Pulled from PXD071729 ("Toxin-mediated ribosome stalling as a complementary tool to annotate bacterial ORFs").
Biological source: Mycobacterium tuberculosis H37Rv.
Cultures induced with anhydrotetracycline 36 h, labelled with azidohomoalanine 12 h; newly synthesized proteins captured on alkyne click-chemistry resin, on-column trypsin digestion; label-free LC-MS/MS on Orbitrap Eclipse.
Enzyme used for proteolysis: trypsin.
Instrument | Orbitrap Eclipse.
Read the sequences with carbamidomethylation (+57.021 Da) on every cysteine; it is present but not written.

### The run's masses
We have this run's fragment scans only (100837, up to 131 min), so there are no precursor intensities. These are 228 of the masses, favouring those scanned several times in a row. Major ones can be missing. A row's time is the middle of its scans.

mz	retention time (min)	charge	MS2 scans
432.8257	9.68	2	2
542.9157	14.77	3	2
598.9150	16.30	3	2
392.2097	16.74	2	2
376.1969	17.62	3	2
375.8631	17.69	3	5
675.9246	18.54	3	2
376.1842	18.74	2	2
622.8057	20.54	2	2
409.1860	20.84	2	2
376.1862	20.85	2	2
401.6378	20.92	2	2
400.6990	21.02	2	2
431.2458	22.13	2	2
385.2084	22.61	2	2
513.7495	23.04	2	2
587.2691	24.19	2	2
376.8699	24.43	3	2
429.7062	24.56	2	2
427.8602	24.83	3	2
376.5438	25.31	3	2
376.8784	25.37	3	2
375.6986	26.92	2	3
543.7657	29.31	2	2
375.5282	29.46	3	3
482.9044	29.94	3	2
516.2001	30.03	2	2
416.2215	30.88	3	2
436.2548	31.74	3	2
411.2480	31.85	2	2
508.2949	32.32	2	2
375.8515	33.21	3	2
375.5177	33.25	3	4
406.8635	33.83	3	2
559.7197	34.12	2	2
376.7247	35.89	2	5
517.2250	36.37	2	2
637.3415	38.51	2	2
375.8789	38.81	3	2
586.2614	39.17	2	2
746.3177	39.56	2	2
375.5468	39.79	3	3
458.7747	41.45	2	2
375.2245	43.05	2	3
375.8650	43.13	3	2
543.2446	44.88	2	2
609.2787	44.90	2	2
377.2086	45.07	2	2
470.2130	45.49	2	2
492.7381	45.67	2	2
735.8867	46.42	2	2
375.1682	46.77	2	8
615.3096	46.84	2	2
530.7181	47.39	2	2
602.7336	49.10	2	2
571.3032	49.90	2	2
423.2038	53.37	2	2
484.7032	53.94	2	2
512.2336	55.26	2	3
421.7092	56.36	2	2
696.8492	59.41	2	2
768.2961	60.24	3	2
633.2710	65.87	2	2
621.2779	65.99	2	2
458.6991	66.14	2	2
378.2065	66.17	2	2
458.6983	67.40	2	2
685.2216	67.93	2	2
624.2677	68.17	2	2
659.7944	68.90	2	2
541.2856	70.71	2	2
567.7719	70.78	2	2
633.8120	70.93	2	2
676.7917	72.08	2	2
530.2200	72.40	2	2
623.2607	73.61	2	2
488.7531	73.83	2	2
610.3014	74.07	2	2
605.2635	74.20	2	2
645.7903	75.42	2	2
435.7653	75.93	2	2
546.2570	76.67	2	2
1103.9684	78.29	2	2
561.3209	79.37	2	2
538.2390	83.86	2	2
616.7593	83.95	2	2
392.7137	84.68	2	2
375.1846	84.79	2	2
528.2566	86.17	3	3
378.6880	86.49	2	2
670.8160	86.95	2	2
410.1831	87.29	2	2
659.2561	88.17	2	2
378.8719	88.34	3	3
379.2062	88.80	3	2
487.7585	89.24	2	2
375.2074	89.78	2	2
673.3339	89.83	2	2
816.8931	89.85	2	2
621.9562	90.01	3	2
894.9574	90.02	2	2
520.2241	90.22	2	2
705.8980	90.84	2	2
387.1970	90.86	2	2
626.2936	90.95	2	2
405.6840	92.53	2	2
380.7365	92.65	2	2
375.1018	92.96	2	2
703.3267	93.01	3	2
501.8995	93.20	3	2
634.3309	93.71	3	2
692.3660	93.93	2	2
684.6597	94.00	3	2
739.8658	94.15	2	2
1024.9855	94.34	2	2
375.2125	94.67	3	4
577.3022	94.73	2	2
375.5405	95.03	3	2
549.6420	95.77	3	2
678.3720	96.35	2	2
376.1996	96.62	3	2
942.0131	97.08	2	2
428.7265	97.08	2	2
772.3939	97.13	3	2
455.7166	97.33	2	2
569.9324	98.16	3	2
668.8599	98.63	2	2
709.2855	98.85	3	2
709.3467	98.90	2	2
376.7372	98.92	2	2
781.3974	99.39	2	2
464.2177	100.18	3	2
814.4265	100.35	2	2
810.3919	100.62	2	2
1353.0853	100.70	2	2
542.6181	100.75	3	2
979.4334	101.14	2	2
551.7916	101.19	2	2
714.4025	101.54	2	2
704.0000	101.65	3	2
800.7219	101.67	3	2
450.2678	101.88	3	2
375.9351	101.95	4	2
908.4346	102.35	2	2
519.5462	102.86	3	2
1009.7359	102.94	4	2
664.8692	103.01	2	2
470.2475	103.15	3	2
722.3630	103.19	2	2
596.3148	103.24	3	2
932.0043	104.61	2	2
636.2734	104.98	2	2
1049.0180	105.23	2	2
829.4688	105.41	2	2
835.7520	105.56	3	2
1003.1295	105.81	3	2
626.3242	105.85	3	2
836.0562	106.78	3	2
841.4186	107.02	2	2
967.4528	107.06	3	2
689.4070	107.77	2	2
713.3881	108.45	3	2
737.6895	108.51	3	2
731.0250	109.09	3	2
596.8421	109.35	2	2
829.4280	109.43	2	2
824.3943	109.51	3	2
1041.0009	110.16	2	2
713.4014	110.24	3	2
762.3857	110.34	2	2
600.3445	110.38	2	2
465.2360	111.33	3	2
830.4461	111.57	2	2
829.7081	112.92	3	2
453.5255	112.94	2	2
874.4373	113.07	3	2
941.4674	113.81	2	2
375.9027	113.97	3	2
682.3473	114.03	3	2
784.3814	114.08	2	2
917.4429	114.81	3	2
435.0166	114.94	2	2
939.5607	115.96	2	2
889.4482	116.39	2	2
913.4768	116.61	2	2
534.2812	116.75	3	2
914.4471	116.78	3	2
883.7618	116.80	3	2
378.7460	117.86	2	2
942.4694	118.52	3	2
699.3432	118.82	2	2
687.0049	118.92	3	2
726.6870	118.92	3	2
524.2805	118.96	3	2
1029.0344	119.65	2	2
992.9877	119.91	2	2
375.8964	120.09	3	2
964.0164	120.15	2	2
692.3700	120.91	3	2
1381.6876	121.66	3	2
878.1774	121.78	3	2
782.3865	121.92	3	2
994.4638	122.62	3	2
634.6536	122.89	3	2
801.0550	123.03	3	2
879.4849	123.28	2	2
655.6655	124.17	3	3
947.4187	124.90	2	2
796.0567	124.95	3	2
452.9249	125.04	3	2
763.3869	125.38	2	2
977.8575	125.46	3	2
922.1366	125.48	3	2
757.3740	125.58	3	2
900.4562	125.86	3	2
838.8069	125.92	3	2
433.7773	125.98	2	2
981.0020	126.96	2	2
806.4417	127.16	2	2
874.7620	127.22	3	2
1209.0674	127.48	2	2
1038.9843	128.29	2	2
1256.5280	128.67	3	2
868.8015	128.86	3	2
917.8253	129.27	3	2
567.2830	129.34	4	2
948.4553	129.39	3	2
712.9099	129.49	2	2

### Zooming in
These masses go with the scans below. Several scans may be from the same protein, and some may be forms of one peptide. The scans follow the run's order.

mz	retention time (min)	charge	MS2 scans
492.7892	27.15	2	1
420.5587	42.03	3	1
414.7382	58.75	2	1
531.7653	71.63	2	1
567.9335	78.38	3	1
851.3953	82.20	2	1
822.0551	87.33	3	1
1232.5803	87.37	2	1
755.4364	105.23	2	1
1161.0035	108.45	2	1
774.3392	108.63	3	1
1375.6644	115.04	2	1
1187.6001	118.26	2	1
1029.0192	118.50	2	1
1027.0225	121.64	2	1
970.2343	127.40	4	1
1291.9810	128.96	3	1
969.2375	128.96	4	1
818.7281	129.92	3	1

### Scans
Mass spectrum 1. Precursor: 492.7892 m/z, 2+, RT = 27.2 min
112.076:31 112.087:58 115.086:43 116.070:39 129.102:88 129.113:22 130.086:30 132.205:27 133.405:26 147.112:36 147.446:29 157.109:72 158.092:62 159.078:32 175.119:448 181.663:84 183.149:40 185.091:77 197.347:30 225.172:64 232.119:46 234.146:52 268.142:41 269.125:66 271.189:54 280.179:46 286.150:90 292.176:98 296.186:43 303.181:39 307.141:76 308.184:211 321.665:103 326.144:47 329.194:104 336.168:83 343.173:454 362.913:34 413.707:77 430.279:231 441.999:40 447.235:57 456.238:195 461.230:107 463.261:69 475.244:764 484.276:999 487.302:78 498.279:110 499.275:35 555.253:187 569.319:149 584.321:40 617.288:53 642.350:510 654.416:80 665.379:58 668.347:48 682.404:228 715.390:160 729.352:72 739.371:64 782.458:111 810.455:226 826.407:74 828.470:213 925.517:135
Fragment annotation: [(175.119, "y1 +R"), (303.181, "y2 +Q"), (487.302, "y4 +AL"), (715.390, "y6 +NN"), (828.470, "y7 +I"), (498.279, "b4"), (569.319, "b5 +A"), (682.404, "b6 +L"), (810.455, "b7 +Q"), (157.109, "y1-H2O"), (158.092, "y1-NH3"), (286.150, "y2-NH3"), (584.321, "y5-NH3"), (665.379, "b6-NH3"), (129.113, "a1"), (484.276, "precursor-NH3^2+"), (112.087, "R-NH3 immonium")]
Leading candidate: RINNALQR 99%
From: Isocitrate lyase (icl, P9WKK7)

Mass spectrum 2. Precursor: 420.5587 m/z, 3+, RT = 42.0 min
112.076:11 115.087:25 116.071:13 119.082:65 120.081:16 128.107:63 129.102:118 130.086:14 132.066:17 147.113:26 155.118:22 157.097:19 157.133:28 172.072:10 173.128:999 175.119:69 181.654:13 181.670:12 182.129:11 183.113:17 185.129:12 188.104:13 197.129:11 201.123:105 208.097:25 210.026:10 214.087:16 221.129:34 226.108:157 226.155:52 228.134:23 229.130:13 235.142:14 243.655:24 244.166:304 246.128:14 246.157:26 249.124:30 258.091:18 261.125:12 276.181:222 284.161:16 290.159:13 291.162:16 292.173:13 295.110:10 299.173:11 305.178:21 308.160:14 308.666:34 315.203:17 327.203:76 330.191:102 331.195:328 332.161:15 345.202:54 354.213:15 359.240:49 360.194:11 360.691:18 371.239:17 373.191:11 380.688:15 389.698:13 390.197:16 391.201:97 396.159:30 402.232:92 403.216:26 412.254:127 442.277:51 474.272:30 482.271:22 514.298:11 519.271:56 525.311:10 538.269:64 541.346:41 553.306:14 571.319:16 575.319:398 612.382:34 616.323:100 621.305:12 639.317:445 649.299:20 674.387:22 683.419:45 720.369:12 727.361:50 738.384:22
Fragment annotation: [(175.119, "y1 +R"), (246.157, "y2 +A"), (359.240, "y3 +I"), (519.271, "y4 +C"), (616.323, "y5 +P"), (308.666, "y5^2+"), (373.191, "y6^2+ +E"), (514.298, "b5"), (229.130, "y2-NH3"), (727.361, "y6-H2O")]
Leading candidate: TKNGIEPCIAR with an M+1 precursor 85%
From: Isocitrate lyase (icl, P9WKK7)

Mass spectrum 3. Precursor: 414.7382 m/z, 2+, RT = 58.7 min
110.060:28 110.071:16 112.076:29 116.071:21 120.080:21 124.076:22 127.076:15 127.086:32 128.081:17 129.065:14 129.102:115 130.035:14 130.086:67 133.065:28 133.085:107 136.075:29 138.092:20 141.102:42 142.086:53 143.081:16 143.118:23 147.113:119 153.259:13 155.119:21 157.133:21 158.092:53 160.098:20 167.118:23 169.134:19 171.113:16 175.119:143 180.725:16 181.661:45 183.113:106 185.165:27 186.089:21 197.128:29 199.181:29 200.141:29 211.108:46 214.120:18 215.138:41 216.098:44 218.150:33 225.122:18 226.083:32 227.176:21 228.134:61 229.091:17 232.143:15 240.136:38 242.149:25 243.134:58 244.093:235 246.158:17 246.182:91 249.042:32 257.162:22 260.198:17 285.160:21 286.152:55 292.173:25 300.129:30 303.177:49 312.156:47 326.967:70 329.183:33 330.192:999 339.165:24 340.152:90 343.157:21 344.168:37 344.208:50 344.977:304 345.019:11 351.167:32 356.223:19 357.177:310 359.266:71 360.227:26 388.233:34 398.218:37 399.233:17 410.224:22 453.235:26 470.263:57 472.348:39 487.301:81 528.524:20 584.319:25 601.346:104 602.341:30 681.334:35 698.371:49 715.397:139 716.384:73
Relative to scan 1, this peptide measures about 156.10 Da lighter. Shared peaks include that scan's y1, y2, y4 and y6.
Fragment annotation: [(175.119, "y1 +R"), (303.177, "y2 +Q"), (487.301, "y4 +AL"), (601.346, "y5 +N"), (715.397, "y6 +N"), (228.134, "b2 +IN"), (158.092, "y1-NH3"), (286.152, "y2-NH3"), (399.233, "y3-NH3"), (470.263, "y4-NH3"), (584.319, "y5-NH3"), (698.371, "y6-NH3"), (211.108, "b2-NH3"), (200.141, "a2")]
Leading candidate: INNALQR 98%
From: Isocitrate lyase (icl, P9WKK7)

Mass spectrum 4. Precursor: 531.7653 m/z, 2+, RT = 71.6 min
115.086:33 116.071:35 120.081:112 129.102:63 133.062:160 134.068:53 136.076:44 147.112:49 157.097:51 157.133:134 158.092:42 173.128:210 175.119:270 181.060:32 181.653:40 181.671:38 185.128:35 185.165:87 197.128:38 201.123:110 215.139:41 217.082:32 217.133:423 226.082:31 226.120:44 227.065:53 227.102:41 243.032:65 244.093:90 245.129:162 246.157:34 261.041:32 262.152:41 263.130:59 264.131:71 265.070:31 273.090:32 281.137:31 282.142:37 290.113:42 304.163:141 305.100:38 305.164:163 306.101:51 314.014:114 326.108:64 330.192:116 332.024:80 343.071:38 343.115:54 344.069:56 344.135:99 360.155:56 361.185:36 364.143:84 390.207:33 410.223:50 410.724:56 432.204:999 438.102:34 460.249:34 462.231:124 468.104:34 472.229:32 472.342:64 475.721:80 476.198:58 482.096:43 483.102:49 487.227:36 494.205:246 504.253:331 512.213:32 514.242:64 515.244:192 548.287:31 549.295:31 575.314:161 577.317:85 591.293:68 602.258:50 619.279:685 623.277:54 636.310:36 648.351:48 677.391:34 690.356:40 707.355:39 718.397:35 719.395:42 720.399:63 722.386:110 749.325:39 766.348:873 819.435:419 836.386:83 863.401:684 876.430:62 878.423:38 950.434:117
Fragment annotation: [(175.119, "y1 +R"), (304.163, "y2 +E"), (361.185, "y3 +G"), (462.231, "y4 +T"), (575.314, "y5 +I"), (722.386, "y6 +F"), (819.435, "y7 +P"), (410.223, "y7^2+"), (244.093, "b2 +DQ"), (158.092, "y1-NH3"), (226.082, "b2-H2O"), (227.065, "b2-NH3"), (120.081, "F immonium")]
Leading candidate: DQPFITGER 99%
From: Isocitrate lyase (icl, P9WKK7)
Looks chimeric with: ISPFDNQSR/2 at m/z 532.26, with b2 201.123, y2 262.152, y3 390.207, y4 504.253, y5 619.279, y6 766.348, y7 863.401, y8 950.434

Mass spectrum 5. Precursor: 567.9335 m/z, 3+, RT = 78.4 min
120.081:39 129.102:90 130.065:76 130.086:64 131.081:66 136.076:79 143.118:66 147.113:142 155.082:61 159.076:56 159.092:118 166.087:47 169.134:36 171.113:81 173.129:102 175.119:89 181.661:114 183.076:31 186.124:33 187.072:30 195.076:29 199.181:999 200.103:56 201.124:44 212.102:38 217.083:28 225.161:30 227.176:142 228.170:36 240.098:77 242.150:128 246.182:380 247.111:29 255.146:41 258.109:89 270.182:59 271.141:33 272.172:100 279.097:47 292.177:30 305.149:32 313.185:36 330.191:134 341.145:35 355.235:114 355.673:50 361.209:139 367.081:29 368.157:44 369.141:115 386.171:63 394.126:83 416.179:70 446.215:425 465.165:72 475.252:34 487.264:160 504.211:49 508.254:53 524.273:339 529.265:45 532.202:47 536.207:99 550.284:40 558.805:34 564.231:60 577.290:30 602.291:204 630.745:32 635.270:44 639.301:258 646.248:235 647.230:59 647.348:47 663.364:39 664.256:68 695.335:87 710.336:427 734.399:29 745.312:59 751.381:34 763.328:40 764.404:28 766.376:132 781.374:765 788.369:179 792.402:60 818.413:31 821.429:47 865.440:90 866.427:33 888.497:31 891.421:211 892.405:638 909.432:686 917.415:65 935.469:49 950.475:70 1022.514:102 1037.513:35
Fragment annotation: [(175.119, "y1 +R"), (272.172, "y2 +P"), (487.264, "y4 +TN"), (602.291, "y5 +D"), (788.369, "y6 +W"), (917.415, "y7 +E"), (159.076, "b2 +SA"), (416.179, "b4 +EQ"), (529.265, "b5 +I"), (255.146, "y2-NH3"), (386.171, "y6-NH3^2+"), (131.081, "a2"), (159.092, "W immonium")]
Leading candidate: SAEQIQQEWDTNPR 90%
From: Isocitrate lyase (icl, P9WKK7)
Looks chimeric with: LIQAADYDVK/2 at m/z 568.30, with y1 147.113, b2 227.176, y2 246.182, b3 355.235, y3 361.209, y4 524.273, y5 639.301, y6 710.336, y7 781.374, y8 909.432, y9 1022.514

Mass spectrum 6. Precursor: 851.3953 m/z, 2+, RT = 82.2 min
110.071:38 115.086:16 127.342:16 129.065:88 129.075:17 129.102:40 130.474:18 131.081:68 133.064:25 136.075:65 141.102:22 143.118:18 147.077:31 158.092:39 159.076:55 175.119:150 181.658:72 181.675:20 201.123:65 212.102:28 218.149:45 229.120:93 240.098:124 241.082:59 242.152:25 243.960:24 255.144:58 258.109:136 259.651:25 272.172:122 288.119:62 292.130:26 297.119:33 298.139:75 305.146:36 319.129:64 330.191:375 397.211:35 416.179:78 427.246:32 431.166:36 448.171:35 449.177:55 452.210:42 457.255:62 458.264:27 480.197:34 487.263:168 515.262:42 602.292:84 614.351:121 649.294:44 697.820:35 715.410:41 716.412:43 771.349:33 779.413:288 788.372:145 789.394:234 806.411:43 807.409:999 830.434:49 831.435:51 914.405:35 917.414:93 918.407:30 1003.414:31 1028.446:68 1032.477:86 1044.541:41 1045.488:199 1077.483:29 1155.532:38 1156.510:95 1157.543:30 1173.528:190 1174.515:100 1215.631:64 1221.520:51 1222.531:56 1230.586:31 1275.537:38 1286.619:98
Same neutral mass as scan 5, at another charge, but 4 min later. The peaks in common include scan 5's b2, b4, y1, y2, y4, y5, y6 and y7.
Fragment annotation: [(175.119, "y1 +R"), (272.172, "y2 +P"), (487.263, "y4 +TN"), (602.292, "y5 +D"), (788.372, "y6 +W"), (917.414, "y7 +E"), (1173.528, "y9 +QQ"), (1286.619, "y10 +I"), (159.076, "b2 +SA"), (288.119, "b3 +E"), (416.179, "b4 +Q"), (158.092, "y1-NH3"), (255.144, "y2-NH3"), (771.349, "y6-NH3"), (1028.446, "y8-NH3"), (1155.532, "y9-H2O"), (1156.510, "y9-NH3"), (131.081, "a2")]
Leading candidate: SAEQIQQEWDTNPR 99%
From: Isocitrate lyase (icl, P9WKK7)

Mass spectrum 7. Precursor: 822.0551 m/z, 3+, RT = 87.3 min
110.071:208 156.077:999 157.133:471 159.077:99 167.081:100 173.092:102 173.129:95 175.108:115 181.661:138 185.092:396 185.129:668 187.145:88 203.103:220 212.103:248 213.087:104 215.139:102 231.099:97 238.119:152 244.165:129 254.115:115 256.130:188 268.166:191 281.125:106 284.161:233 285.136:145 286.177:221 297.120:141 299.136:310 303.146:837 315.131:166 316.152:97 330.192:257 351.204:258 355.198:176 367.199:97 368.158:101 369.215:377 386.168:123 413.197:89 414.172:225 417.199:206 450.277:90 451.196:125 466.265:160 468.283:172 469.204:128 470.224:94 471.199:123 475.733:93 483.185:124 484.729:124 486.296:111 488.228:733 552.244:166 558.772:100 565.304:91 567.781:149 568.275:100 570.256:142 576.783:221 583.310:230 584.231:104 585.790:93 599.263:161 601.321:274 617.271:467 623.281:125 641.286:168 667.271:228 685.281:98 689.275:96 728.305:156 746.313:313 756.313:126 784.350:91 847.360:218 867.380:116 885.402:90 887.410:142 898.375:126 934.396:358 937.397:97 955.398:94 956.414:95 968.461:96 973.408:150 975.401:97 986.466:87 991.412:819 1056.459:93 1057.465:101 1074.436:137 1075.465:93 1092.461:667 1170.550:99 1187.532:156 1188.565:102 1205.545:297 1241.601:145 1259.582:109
Fragment annotation: [(156.077, "y1 +H"), (303.146, "y2 +F"), (488.228, "y4 +GQ"), (617.271, "y5 +E"), (746.313, "y6 +E"), (847.360, "y7 +T"), (934.396, "y8 +S"), (991.412, "y9 +G"), (1092.461, "y10 +T"), (1205.545, "y11 +L"), (185.129, "b2 +IA"), (286.177, "b3 +T"), (486.296, "b5 +TV"), (601.321, "b6 +D"), (1188.565, "b12"), (285.136, "y2-H2O"), (413.197, "y3-H2O"), (471.199, "y4-NH3"), (599.263, "y5-H2O"), (728.305, "y6-H2O"), (973.408, "y9-H2O"), (1187.532, "y11-H2O"), (268.166, "b3-H2O"), (369.215, "b4-H2O"), (468.283, "b5-H2O"), (583.310, "b6-H2O"), (968.461, "b10-H2O"), (1241.601, "b13-H2O"), (157.133, "a2"), (159.077, "int TG"), (173.092, "int AT"), (175.108, "int TT-CO"), (185.092, "int DP-CO"), (187.145, "int LT-CO"), (203.103, "int TT"), (212.103, "int PN"), (213.087, "int DP"), (215.139, "int LT"), (231.099, "int TE"), (281.125, "int PNS-H2O"), (297.120, "int EGQ-H2O"), (299.136, "int PNS"), (315.131, "int EGQ"), (316.152, "int TVD"), (386.168, "int PNSS"), (417.199, "int TTVD"), (110.071, "H immonium")]
Leading candidate: IATTVDPNSSTTALTGSTEEGQFH 99%
From: Isocitrate lyase (icl, P9WKK7)

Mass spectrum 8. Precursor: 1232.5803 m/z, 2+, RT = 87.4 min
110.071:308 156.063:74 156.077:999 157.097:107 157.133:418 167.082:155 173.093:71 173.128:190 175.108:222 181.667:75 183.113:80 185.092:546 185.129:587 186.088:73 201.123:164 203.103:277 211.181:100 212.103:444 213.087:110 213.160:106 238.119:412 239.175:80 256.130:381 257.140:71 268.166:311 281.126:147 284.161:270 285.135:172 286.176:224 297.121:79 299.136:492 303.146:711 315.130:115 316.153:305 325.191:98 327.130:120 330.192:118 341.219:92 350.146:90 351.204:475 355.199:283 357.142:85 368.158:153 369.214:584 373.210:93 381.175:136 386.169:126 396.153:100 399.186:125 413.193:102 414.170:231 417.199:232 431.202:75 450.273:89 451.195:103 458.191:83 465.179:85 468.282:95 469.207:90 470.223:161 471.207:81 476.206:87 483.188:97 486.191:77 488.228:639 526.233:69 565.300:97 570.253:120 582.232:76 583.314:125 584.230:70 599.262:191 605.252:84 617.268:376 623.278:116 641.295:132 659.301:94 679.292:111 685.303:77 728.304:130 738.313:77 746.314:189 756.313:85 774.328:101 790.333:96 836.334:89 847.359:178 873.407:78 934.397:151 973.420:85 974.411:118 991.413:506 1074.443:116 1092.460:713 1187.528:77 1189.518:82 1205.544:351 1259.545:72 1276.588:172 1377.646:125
Same neutral mass as scan 7, in a different charge state and at about the same time. Recurring here: scan 7's y4, y5, y6, y7, y8, y9, y10 and y11.
Fragment annotation: [(156.077, "y1 +H"), (303.146, "y2 +F"), (431.202, "y3 +Q"), (488.228, "y4 +G"), (617.268, "y5 +E"), (746.314, "y6 +E"), (847.359, "y7 +T"), (934.397, "y8 +S"), (991.413, "y9 +G"), (1092.460, "y10 +T"), (1205.544, "y11 +L"), (1276.588, "y12 +A"), (185.129, "b2 +IA"), (286.176, "b3 +T"), (285.135, "y2-H2O"), (413.193, "y3-H2O"), (599.262, "y5-H2O"), (728.304, "y6-H2O"), (1074.443, "y10-H2O"), (1187.528, "y11-H2O"), (1259.545, "y12-NH3"), (268.166, "b3-H2O"), (369.214, "b4-H2O"), (468.282, "b5-H2O"), (583.314, "b6-H2O"), (157.133, "a2"), (173.093, "int AT"), (173.128, "int TV-CO"), (175.108, "int TT-CO"), (183.113, "int TV-H2O"), (185.092, "int DP-CO"), (186.088, "int GQ"), (201.123, "int TV"), (203.103, "int TT"), (212.103, "int PN"), (213.087, "int DP"), (281.126, "int PNS-H2O"), (297.121, "int EGQ-H2O"), (299.136, "int PNS"), (315.130, "int EGQ"), (316.153, "int TVD"), (327.130, "int DPN"), (373.210, "int ATTV"), (386.169, "int PNSS"), (417.199, "int TTVD"), (110.071, "H immonium")]
Leading candidate: IATTVDPNSSTTALTGSTEEGQFH 99%
From: Isocitrate lyase (icl, P9WKK7)

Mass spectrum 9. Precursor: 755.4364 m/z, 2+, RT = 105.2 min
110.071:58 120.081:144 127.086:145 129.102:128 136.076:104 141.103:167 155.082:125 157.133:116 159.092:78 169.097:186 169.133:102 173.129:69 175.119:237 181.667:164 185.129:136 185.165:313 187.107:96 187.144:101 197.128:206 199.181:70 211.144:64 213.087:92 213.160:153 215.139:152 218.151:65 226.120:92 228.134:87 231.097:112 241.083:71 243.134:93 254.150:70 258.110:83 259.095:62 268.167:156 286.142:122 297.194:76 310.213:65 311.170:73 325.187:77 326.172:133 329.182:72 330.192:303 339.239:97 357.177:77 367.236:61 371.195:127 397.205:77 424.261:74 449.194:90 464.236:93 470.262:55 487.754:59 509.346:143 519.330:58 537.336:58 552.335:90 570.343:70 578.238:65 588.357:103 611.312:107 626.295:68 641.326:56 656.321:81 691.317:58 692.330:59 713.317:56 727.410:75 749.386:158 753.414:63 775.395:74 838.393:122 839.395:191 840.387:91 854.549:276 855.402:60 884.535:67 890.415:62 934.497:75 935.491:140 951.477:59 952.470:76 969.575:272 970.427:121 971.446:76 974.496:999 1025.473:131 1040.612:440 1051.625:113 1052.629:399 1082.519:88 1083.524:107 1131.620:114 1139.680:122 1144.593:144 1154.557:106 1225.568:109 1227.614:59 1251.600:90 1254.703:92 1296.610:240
Fragment annotation: [(175.119, "y1 +R"), (854.549, "y8"), (969.575, "y9 +D"), (1040.612, "y10 +A"), (1139.680, "y11 +V"), (570.343, "y11^2+"), (1254.703, "y12 +D"), (185.129, "b2 +LA"), (371.195, "b4 +AD"), (470.262, "b5 +V"), (656.321, "b7 +AD"), (935.491, "b10-H2O"), (157.133, "a2")]
Leading candidate: LAADVADVPTVVIAR 99%
From: Isocitrate lyase (icl, P9WKK7)
Looks chimeric with: LVAGDTLFLEGCGR/2 at m/z 754.38, with b2 213.160, y4 449.194, y5 578.238, y6 691.317, y7 838.393, y8 951.477

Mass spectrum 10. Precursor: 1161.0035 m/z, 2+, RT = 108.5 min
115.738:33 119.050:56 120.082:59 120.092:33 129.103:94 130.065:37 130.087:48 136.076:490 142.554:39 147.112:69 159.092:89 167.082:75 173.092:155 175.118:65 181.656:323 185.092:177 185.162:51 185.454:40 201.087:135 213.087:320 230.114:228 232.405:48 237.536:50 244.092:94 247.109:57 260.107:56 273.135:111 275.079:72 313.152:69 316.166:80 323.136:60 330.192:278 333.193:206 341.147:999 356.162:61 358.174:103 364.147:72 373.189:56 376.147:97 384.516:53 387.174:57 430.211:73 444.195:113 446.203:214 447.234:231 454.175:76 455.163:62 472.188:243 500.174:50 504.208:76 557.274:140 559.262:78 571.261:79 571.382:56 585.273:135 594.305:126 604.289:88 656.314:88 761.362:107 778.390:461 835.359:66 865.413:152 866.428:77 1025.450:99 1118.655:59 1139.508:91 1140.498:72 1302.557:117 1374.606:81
Fragment annotation: [(147.112, "y1 +K"), (333.193, "y2 +W"), (447.234, "y3 +N"), (594.305, "y4 +F"), (778.390, "y6 +PS"), (865.413, "y7 +S"), (1025.450, "y8 +C"), (1139.508, "y9 +N"), (1302.557, "y10 +Y"), (201.087, "b2 +AE"), (364.147, "b3 +Y"), (129.103, "y1-H2O"), (130.087, "y1-NH3"), (316.166, "y2-NH3"), (430.211, "y3-NH3"), (761.362, "y6-NH3"), (173.092, "a2"), (341.147, "int PDQ"), (373.189, "int QML"), (376.147, "int YPD"), (446.203, "int PSFN"), (472.188, "int PDQM"), (504.208, "int YPDQ"), (585.273, "int PDQML"), (120.082, "F immonium"), (136.076, "Y immonium"), (159.092, "W immonium")]
Leading candidate: AEYPDQMLAYNCSPSFNWK 99%
From: Isocitrate lyase (icl, P9WKK7)

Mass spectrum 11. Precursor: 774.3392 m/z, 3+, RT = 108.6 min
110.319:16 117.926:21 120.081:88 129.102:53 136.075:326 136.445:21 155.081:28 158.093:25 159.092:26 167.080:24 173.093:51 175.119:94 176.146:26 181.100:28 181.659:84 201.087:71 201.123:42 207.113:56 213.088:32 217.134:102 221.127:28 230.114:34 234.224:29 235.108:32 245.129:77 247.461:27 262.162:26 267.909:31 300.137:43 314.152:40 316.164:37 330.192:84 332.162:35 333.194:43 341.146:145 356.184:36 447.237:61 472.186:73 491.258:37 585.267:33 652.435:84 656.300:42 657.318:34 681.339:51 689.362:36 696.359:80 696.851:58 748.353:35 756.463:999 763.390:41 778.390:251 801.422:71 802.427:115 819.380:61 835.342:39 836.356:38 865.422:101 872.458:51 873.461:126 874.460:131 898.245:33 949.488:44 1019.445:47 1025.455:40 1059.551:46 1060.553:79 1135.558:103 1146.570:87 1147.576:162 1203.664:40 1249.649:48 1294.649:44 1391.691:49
The same neutral mass as scan 10, in a different charge state and at about the same time. Recurring here: scan 10's b2, y2, y3, y6, y7 and y8.
Fragment annotation: [(333.194, "y2 +WK"), (447.237, "y3 +N"), (681.339, "y5 +SF"), (778.390, "y6 +P"), (865.422, "y7 +S"), (1025.455, "y8 +C"), (201.087, "b2 +AE"), (835.342, "b7"), (1019.445, "b9 +LA"), (129.102, "y1-H2O"), (316.164, "y2-NH3"), (173.093, "a2"), (314.152, "int PSF-H2O"), (332.162, "int PSF"), (341.146, "int PDQ"), (472.186, "int PDQM"), (120.081, "F immonium"), (136.075, "Y immonium"), (159.092, "W immonium")]
Leading candidate: AEYPDQMLAYNCSPSFNWK 99%
From: Isocitrate lyase (icl, P9WKK7)

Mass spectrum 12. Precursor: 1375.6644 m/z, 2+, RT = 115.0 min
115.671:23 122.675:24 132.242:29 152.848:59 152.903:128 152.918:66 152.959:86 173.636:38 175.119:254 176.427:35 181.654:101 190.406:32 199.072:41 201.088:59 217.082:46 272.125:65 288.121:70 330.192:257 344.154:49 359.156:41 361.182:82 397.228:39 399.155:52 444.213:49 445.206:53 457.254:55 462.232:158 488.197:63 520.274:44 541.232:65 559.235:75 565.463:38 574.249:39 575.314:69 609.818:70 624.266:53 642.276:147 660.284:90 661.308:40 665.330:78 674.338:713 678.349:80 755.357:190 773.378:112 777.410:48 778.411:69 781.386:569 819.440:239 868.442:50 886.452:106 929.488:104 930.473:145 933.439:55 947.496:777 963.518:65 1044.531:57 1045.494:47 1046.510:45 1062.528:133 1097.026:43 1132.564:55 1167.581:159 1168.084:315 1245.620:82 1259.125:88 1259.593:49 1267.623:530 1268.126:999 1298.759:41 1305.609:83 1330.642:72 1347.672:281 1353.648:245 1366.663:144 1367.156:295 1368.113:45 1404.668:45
Compared with scan 4, the neutral mass is about 1687.80 Da heavier. Shared peaks include that scan's y1, y3, y4, y5 and y7.
Fragment annotation: [(175.119, "y1 +R"), (361.182, "y3 +GE"), (462.232, "y4 +T"), (575.314, "y5 +I"), (819.440, "y7 +PF"), (947.496, "y8 +Q"), (1062.528, "y9 +D"), (1347.672, "y11 +ER"), (781.386, "y13^2+ +VD"), (1167.581, "y21^2+"), (1267.623, "y23^2+ +AE"), (217.082, "b2 +TD"), (288.121, "b3 +A"), (488.197, "b5 +EA"), (559.235, "b6 +A"), (660.284, "b7 +T"), (773.378, "b8 +L"), (886.452, "b9 +I"), (344.154, "y3-NH3"), (445.206, "y4-NH3"), (929.488, "y8-H2O"), (930.473, "y8-NH3"), (1045.494, "y9-NH3"), (1330.642, "y11-NH3"), (1259.125, "y23-NH3^2+"), (199.072, "b2-H2O"), (399.155, "b4-H2O"), (541.232, "b6-H2O"), (642.276, "b7-H2O"), (755.357, "b8-H2O"), (868.442, "b9-H2O"), (1366.663, "precursor-H2O^2+"), (1367.156, "precursor-NH3^2+"), (201.088, "int AE"), (272.125, "int AEA"), (1168.084, "y21^2+ isotope"), (1268.126, "y23^2+ isotope")]
Leading candidate: TDAEAATLITSDVDERDQPFITGER 99%
From: Isocitrate lyase (icl, P9WKK7)

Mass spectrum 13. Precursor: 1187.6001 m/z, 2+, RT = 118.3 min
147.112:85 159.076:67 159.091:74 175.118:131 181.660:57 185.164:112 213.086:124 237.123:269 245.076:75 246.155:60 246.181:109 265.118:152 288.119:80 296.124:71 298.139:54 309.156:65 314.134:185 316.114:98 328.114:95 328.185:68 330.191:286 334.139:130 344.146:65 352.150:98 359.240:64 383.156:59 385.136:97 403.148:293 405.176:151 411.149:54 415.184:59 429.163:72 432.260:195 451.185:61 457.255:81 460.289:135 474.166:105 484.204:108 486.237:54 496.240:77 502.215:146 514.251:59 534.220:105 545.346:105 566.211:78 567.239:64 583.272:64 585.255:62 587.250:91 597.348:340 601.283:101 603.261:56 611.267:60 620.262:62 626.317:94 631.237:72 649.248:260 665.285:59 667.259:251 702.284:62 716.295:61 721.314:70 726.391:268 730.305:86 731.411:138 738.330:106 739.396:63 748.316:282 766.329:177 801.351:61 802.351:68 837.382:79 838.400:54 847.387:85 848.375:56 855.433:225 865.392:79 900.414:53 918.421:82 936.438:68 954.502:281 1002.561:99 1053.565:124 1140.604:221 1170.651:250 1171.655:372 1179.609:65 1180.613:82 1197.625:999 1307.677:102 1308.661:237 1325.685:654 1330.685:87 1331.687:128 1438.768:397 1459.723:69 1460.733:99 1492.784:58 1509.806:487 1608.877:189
Fragment annotation: [(175.118, "y1 +R"), (246.155, "y2 +A"), (359.240, "y3 +L"), (460.289, "y4 +T"), (597.348, "y5 +H"), (726.391, "y6 +E"), (855.433, "y7 +E"), (954.502, "y8 +V"), (1053.565, "y9 +V"), (1140.604, "y10 +S"), (1197.625, "y11 +G"), (1325.685, "y12 +Q"), (1438.768, "y13 +L"), (1509.806, "y14 +A"), (1608.877, "y15 +V"), (265.118, "b2 +TY"), (352.150, "b3 +S"), (667.259, "b6 +AED"), (766.329, "b7 +V"), (865.392, "b8 +V"), (936.438, "b9 +A"), (838.400, "y7-NH3"), (1179.609, "y11-H2O"), (1307.677, "y12-H2O"), (1308.661, "y12-NH3"), (1492.784, "y14-NH3"), (334.139, "b3-H2O"), (405.176, "b4-H2O"), (534.220, "b5-H2O"), (649.248, "b6-H2O"), (748.316, "b7-H2O"), (847.387, "b8-H2O"), (918.421, "b9-H2O"), (237.123, "a2"), (738.330, "a7"), (159.076, "int SA"), (245.076, "int ED"), (288.119, "int SAE"), (316.114, "int AED"), (344.146, "int EDV"), (403.148, "int SAED"), (415.184, "int AEDV"), (451.185, "int YSAE"), (1180.613, "y11-H2O isotope")]
Leading candidate: TYSAEDVVALQGSVVEEHTLAR 99%
From: Isocitrate lyase (icl, P9WKK7)
Looks chimeric with: IVDPDTCIECPAGTIGEIWVK/2 at m/z 1187.08, with y1 147.112, y2 246.181, b3 328.185, y3 432.260, y4 545.346, y6 731.411, b7 801.351, y9 1002.561, y11 1170.651, y12 1330.685, y13 1459.723

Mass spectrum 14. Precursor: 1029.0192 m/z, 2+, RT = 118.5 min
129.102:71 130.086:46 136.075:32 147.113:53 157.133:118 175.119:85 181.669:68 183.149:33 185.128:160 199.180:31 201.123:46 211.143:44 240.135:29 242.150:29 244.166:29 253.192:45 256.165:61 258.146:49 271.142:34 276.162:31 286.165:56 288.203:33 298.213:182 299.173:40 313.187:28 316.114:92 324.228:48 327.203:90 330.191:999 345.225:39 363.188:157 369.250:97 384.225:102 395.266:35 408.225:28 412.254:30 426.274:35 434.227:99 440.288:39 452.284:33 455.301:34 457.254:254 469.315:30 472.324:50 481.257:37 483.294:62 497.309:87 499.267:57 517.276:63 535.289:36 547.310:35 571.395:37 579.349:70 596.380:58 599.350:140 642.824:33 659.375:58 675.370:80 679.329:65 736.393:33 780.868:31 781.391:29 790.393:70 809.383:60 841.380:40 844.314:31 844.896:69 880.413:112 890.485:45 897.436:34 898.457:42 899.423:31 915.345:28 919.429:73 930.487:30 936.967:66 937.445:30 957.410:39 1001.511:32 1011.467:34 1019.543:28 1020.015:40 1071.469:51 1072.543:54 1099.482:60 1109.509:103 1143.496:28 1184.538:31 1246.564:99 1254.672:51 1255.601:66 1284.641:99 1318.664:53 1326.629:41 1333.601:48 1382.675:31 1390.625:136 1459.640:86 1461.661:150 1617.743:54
Fragment annotation: [(147.113, "y1 +K"), (363.188, "y3 +SE"), (434.227, "y4 +A"), (547.310, "y5 +L"), (675.370, "y6 +Q"), (790.393, "y7 +D"), (919.429, "y8 +E"), (1109.509, "y9 +W[+3.9949]"), (1246.564, "y10 +H"), (1333.601, "y11 +S"), (1390.625, "y12 +G"), (1461.661, "y13 +A"), (780.868, "y14^2+ +V"), (1617.743, "y15 +G"), (809.383, "y15^2+"), (844.896, "y16^2+ +A"), (880.413, "y17^2+ +A"), (936.967, "y18^2+ +I"), (185.128, "b2 +AL"), (298.213, "b3 +I"), (369.250, "b4 +A"), (440.288, "b5 +A"), (497.309, "b6 +G"), (596.380, "b7 +V"), (1382.675, "b14"), (129.102, "y1-H2O"), (130.086, "y1-NH3"), (258.146, "y2-H2O"), (157.133, "a2"), (469.315, "a6"), (1020.015, "precursor-H2O^2+"), (256.165, "int IAA"), (299.173, "int AAGV"), (313.187, "int QLA")]
Leading candidate: ALIAAGVAGSHW[+3.9949]EDQLASEK 90%
From: Isocitrate lyase (icl, P9WKK7)

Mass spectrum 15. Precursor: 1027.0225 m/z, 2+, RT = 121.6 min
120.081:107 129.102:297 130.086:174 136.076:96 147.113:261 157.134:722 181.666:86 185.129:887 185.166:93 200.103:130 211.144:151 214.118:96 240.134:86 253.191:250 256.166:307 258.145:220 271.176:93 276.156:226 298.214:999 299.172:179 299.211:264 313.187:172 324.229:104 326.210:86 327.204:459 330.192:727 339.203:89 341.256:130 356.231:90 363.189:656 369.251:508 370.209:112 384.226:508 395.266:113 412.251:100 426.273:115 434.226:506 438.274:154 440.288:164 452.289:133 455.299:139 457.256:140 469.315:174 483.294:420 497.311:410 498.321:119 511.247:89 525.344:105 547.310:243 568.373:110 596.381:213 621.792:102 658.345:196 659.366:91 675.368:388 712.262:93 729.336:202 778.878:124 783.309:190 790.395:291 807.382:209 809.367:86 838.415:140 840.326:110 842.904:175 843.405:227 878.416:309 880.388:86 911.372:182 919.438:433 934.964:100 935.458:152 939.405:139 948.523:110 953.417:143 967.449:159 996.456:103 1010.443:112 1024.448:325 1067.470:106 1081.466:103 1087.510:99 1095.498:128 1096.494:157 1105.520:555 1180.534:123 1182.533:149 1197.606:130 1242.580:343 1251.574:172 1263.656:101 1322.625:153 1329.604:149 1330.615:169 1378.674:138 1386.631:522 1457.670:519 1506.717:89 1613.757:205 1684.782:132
Relative to scan 14, the neutral mass is about 3.99 Da lighter. The peaks in common include that scan's b7, y1, y3, y4, y5, y6, y7 and y8. Moved by the same mass: scan 14's b14 to 1378.674, y9 to 1105.520, y10 to 1242.580, y11 to 1329.604, y12 to 1386.631.
Fragment annotation: [(147.113, "y1 +K"), (276.156, "y2 +E"), (363.189, "y3 +S"), (434.226, "y4 +A"), (547.310, "y5 +L"), (675.368, "y6 +Q"), (790.395, "y7 +D"), (919.438, "y8 +E"), (1105.520, "y9 +W"), (1242.580, "y10 +H"), (621.792, "y10^2+"), (1329.604, "y11 +S"), (1386.631, "y12 +G"), (1457.670, "y13 +A"), (729.336, "y13^2+"), (778.878, "y14^2+ +V"), (1613.757, "y15 +G"), (807.382, "y15^2+"), (1684.782, "y16 +A"), (842.904, "y16^2+"), (878.416, "y17^2+ +A"), (934.964, "y18^2+ +I"), (185.129, "b2 +AL"), (298.214, "b3 +I"), (369.251, "b4 +A"), (440.288, "b5 +A"), (497.311, "b6 +G"), (596.381, "b7 +V"), (948.523, "b11"), (1263.656, "b13 +WE"), (1378.674, "b14 +D"), (129.102, "y1-H2O"), (130.086, "y1-NH3"), (258.145, "y2-H2O"), (658.345, "y6-NH3"), (1087.510, "y9-H2O"), (157.134, "a2"), (341.256, "a4"), (469.315, "a6"), (200.103, "int AAG"), (256.166, "int IAA"), (299.172, "int AAGV"), (313.187, "int QLA"), (843.405, "y16^2+ isotope"), (935.458, "y18^2+ isotope"), (1330.615, "y11 isotope")]
Leading candidate: ALIAAGVAGSHWEDQLASEK 99%
From: Isocitrate lyase (icl, P9WKK7)

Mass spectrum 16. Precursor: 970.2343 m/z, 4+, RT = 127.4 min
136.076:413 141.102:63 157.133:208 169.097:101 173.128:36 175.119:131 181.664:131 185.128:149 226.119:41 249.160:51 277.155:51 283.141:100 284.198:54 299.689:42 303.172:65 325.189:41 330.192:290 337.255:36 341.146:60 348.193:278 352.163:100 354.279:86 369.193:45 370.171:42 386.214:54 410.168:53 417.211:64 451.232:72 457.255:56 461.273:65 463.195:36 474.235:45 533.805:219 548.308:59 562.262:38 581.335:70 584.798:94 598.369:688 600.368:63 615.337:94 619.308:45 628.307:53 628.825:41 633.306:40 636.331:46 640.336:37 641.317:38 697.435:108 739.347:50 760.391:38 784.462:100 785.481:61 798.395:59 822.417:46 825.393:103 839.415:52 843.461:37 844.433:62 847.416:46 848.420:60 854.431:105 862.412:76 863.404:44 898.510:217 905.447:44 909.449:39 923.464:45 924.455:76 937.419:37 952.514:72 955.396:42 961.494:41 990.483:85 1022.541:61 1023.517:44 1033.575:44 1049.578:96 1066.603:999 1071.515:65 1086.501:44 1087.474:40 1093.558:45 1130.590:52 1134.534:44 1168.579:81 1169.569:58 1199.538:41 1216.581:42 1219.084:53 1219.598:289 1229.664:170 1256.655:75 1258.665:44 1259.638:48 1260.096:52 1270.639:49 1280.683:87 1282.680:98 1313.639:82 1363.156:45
Fragment annotation: [(175.119, "y1 +R"), (598.369, "y5"), (299.689, "y5^2+"), (697.435, "y6 +V"), (784.462, "y7 +S"), (898.510, "y8 +N"), (1066.603, "y10 +PA"), (533.805, "y10^2+"), (1229.664, "y11 +Y"), (615.337, "y11^2+"), (185.128, "b2 +AI"), (348.193, "b3 +Y"), (461.273, "b4 +L"), (548.308, "b5 +S"), (923.464, "b8 +GW[+3.9949]Q"), (1022.541, "b9 +V"), (1093.558, "b10 +A"), (581.335, "y5-NH3"), (952.514, "y9-NH3"), (1049.578, "y10-NH3"), (905.447, "b8-H2O"), (157.133, "a2"), (141.102, "int PA-CO"), (169.097, "int PA"), (226.119, "int PQ"), (249.160, "int IY-CO"), (277.155, "int IY"), (283.141, "int PAN"), (325.189, "int VPQ"), (341.146, "int PDQ"), (370.171, "int PANS"), (463.195, "int SGW[+3.9949]Q"), (136.076, "Y immonium")]
Leading candidate: AIYLSGW[+3.9949]QVAGDANLSGHTYPDQSLYPANSVPQVVR 40%
From: Isocitrate lyase (icl, P9WKK7), if the peptide is right

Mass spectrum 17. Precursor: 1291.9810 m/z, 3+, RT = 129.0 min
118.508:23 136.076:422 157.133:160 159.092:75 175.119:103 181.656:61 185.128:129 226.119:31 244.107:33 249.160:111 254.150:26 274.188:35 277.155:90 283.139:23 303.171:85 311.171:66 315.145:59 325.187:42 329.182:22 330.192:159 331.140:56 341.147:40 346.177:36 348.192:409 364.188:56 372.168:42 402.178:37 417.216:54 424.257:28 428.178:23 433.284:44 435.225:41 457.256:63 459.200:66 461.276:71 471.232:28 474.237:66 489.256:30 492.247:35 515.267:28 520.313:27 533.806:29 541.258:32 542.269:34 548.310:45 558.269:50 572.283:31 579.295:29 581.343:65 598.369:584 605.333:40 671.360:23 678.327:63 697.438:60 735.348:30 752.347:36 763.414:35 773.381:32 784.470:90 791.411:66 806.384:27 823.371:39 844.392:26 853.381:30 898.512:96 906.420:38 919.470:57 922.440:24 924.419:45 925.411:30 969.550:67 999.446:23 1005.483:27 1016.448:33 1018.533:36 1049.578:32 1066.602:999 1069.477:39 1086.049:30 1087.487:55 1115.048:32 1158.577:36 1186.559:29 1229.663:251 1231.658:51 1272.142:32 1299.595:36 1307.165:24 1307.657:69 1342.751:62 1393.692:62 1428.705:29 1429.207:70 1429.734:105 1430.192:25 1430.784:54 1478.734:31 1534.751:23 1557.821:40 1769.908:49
Fragment annotation: [(175.119, "y1 +R"), (274.188, "y2 +V"), (598.369, "y5 +PQV"), (697.438, "y6 +V"), (784.470, "y7 +S"), (898.512, "y8 +N"), (969.550, "y9 +A"), (1066.602, "y10 +P"), (533.806, "y10^2+"), (1229.663, "y11 +Y"), (1342.751, "y12 +L"), (1769.908, "y16"), (1086.049, "y19^2+ +HTY"), (1307.165, "y24^2+"), (1428.705, "y27^2+ +AGD"), (185.128, "b2 +AI"), (348.192, "b3 +Y"), (461.276, "b4 +L"), (548.310, "b5 +S"), (605.333, "b6 +G"), (791.411, "b7 +W"), (919.470, "b8 +Q"), (1018.533, "b9 +V"), (581.343, "y5-NH3"), (1049.578, "y10-NH3"), (157.133, "a2"), (433.284, "a4"), (520.313, "a5"), (763.414, "a7"), (226.119, "int PQ"), (244.107, "int GW"), (249.160, "int IY-CO"), (277.155, "int IY"), (283.139, "int PAN"), (311.171, "int QSL-H2O"), (315.145, "int WQ"), (325.187, "int VPQ"), (329.182, "int QSL"), (331.140, "int SGW"), (341.147, "int PDQ"), (346.177, "int YLS-H2O"), (364.188, "int YLS"), (372.168, "int GWQ"), (402.178, "int HTY"), (424.257, "int VPQV"), (428.178, "int PDQS"), (459.200, "int SGWQ"), (492.247, "int QSLY"), (136.076, "Y immonium"), (159.092, "W immonium"), (1307.657, "y24^2+ isotope"), (1429.207, "y27^2+ isotope")]
Leading candidate: AIYLSGWQVAGDANLSGHTYPDQSLYPANSVPQVVR 99%
From: Isocitrate lyase (icl, P9WKK7)

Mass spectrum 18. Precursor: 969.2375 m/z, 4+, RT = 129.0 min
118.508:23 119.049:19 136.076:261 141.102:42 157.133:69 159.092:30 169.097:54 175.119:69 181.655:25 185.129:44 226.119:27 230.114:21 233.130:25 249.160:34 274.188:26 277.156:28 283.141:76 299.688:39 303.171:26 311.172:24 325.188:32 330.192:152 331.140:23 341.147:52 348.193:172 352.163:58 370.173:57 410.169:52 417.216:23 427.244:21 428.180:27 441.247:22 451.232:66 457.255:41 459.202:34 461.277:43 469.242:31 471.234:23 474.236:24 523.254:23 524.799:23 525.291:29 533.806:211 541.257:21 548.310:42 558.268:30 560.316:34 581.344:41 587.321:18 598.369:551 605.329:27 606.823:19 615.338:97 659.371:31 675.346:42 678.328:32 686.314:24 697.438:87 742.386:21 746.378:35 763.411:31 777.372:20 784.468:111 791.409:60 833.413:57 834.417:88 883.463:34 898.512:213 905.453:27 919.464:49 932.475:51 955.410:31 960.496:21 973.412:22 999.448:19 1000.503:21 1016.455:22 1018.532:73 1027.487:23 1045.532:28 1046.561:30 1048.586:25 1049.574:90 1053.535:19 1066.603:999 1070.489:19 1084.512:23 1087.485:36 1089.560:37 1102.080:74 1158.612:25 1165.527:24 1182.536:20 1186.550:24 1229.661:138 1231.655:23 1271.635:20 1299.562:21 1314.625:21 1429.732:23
The same neutral mass as scan 17, at another charge and at about the same time. The peaks in common include scan 17's y2, y5, y6, y7, y8, y10, y10^2+ and y11.
Fragment annotation: [(175.119, "y1 +R"), (274.188, "y2 +V"), (598.369, "y5 +PQV"), (299.688, "y5^2+"), (697.438, "y6 +V"), (784.468, "y7 +S"), (898.512, "y8 +N"), (1066.603, "y10 +PA"), (533.806, "y10^2+"), (1229.661, "y11 +Y"), (615.338, "y11^2+"), (1271.635, "y23^2+"), (185.129, "b2 +AI"), (348.193, "b3 +Y"), (461.277, "b4 +L"), (548.310, "b5 +S"), (605.329, "b6 +G"), (791.409, "b7 +W"), (919.464, "b8 +Q"), (1018.532, "b9 +V"), (1089.560, "b10 +A"), (581.344, "y5-NH3"), (441.247, "y8-NH3^2+"), (1048.586, "y10-H2O"), (1049.574, "y10-NH3"), (524.799, "y10-H2O^2+"), (525.291, "y10-NH3^2+"), (606.823, "y11-NH3^2+"), (587.321, "b6-H2O"), (157.133, "a2"), (763.411, "a7"), (141.102, "int PA-CO"), (169.097, "int PA"), (226.119, "int PQ"), (249.160, "int IY-CO"), (277.156, "int IY"), (283.141, "int PAN"), (325.188, "int VPQ"), (331.140, "int SGW"), (341.147, "int PDQ"), (370.173, "int PANS"), (428.180, "int PDQS"), (459.202, "int SGWQ"), (469.242, "int PANSV"), (471.234, "int GWQV"), (136.076, "Y immonium"), (159.092, "W immonium")]
Leading candidate: AIYLSGWQVAGDANLSGHTYPDQSLYPANSVPQVVR 99%
From: Isocitrate lyase (icl, P9WKK7)

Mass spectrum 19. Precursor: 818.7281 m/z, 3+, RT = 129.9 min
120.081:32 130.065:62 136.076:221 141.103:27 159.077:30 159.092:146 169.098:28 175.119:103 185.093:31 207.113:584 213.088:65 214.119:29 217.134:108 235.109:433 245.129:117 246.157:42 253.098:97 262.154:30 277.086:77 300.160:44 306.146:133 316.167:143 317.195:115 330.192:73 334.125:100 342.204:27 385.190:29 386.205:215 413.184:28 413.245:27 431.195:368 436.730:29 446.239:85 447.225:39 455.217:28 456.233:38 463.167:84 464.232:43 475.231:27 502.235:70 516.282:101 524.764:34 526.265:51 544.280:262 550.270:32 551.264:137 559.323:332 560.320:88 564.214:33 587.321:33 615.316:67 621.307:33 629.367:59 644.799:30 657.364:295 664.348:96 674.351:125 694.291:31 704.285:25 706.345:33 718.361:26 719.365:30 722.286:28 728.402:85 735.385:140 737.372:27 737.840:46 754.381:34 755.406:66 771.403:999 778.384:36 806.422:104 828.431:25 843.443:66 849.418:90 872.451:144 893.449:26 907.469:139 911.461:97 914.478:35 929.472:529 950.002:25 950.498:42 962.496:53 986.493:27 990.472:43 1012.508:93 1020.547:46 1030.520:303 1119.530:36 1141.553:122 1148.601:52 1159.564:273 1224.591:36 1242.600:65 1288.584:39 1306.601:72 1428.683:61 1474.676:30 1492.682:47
Fragment annotation: [(175.119, "y1 +R"), (246.157, "y2 +A"), (317.195, "y3 +A"), (446.239, "y4 +E"), (559.323, "y5 +L"), (674.351, "y6 +D"), (771.403, "y7 +P"), (386.205, "y7^2+"), (872.451, "y8 +T"), (436.730, "y8^2+"), (929.472, "y9 +G"), (1030.520, "y10 +T"), (1159.564, "y11 +E"), (1306.601, "y12 +M[+15.9949]"), (1492.682, "y13 +W"), (235.109, "b2 +AY"), (306.146, "b3 +A"), (550.270, "b5 +PF"), (621.307, "b6 +A"), (849.418, "b8 +DL"), (962.496, "b9 +I"), (754.381, "y7-NH3"), (911.461, "y9-H2O"), (456.233, "y9-H2O^2+"), (1012.508, "y10-H2O"), (1141.553, "y11-H2O"), (1242.600, "y12-CH4SO"), (1288.584, "y12-H2O"), (644.799, "y12-H2O^2+"), (1428.683, "y13-CH4SO"), (1474.676, "y13-H2O"), (737.840, "y13-H2O^2+"), (385.190, "b4-H2O"), (207.113, "a2"), (141.103, "int AP-CO"), (159.077, "int TG"), (169.098, "int AP"), (185.093, "int PD-CO"), (213.088, "int PD"), (217.134, "int PF-CO"), (245.129, "int PF"), (277.086, "int M[+15.9949]E"), (300.160, "int ADL"), (316.167, "int APF"), (334.125, "int WM[+15.9949]"), (342.204, "int DLI"), (413.245, "int ADLI"), (431.195, "int PFAD"), (447.225, "int FADL"), (455.217, "int PDLE"), (463.167, "int WM[+15.9949]E"), (544.280, "int PFADL"), (564.214, "int WM[+15.9949]ET"), (657.364, "int PFADLI"), (120.081, "F immonium"), (136.076, "Y immonium"), (159.092, "W immonium")]
Leading candidate: AYAPFADLIWM[+15.9949]ETGTPDLEAAR 99%
From: Isocitrate lyase (icl, P9WKK7)

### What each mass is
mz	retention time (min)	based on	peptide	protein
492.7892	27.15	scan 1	RINNALQR	icl
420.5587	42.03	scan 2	TKNGIEPCIAR with an M+1 precursor	icl
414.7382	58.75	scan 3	INNALQR	icl
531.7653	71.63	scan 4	DQPFITGER	icl
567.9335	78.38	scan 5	SAEQIQQEWDTNPR	icl
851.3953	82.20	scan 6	SAEQIQQEWDTNPR	icl
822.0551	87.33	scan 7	IATTVDPNSSTTALTGSTEEGQFH	icl
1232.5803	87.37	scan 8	IATTVDPNSSTTALTGSTEEGQFH	icl
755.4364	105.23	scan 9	LAADVADVPTVVIAR	icl
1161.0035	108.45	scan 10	AEYPDQMLAYNCSPSFNWK	icl
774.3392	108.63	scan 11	AEYPDQMLAYNCSPSFNWK	icl
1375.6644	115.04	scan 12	TDAEAATLITSDVDERDQPFITGER	icl
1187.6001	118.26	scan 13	TYSAEDVVALQGSVVEEHTLAR	icl
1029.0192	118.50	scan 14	ALIAAGVAGSHW[+3.9949]EDQLASEK	icl
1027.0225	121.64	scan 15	ALIAAGVAGSHWEDQLASEK	icl
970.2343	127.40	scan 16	AIYLSGW[+3.9949]QVAGDANLSGHTYPDQSLYPANSVPQVVR (only a guess)	icl, if the peptide is right
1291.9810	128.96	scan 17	AIYLSGWQVAGDANLSGHTYPDQSLYPANSVPQVVR	icl
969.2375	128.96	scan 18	AIYLSGWQVAGDANLSGHTYPDQSLYPANSVPQVVR	icl
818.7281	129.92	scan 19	AYAPFADLIWM[+15.9949]ETGTPDLEAAR	icl

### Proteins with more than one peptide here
- Scans 1, 2, 3, 4, 5, 6, 7, 8, 9, 10, 11, 12, 13, 14, 15, 17, 18 and 19: 13 peptides of Isocitrate lyase (icl, P9WKK7). These scans cover residues 9-22, 29-50, 87-130, 170-189, 214-253, 261-271, 274-295, 303-321 and 405-428 of its 428 residues. Scan 16 may belong here too.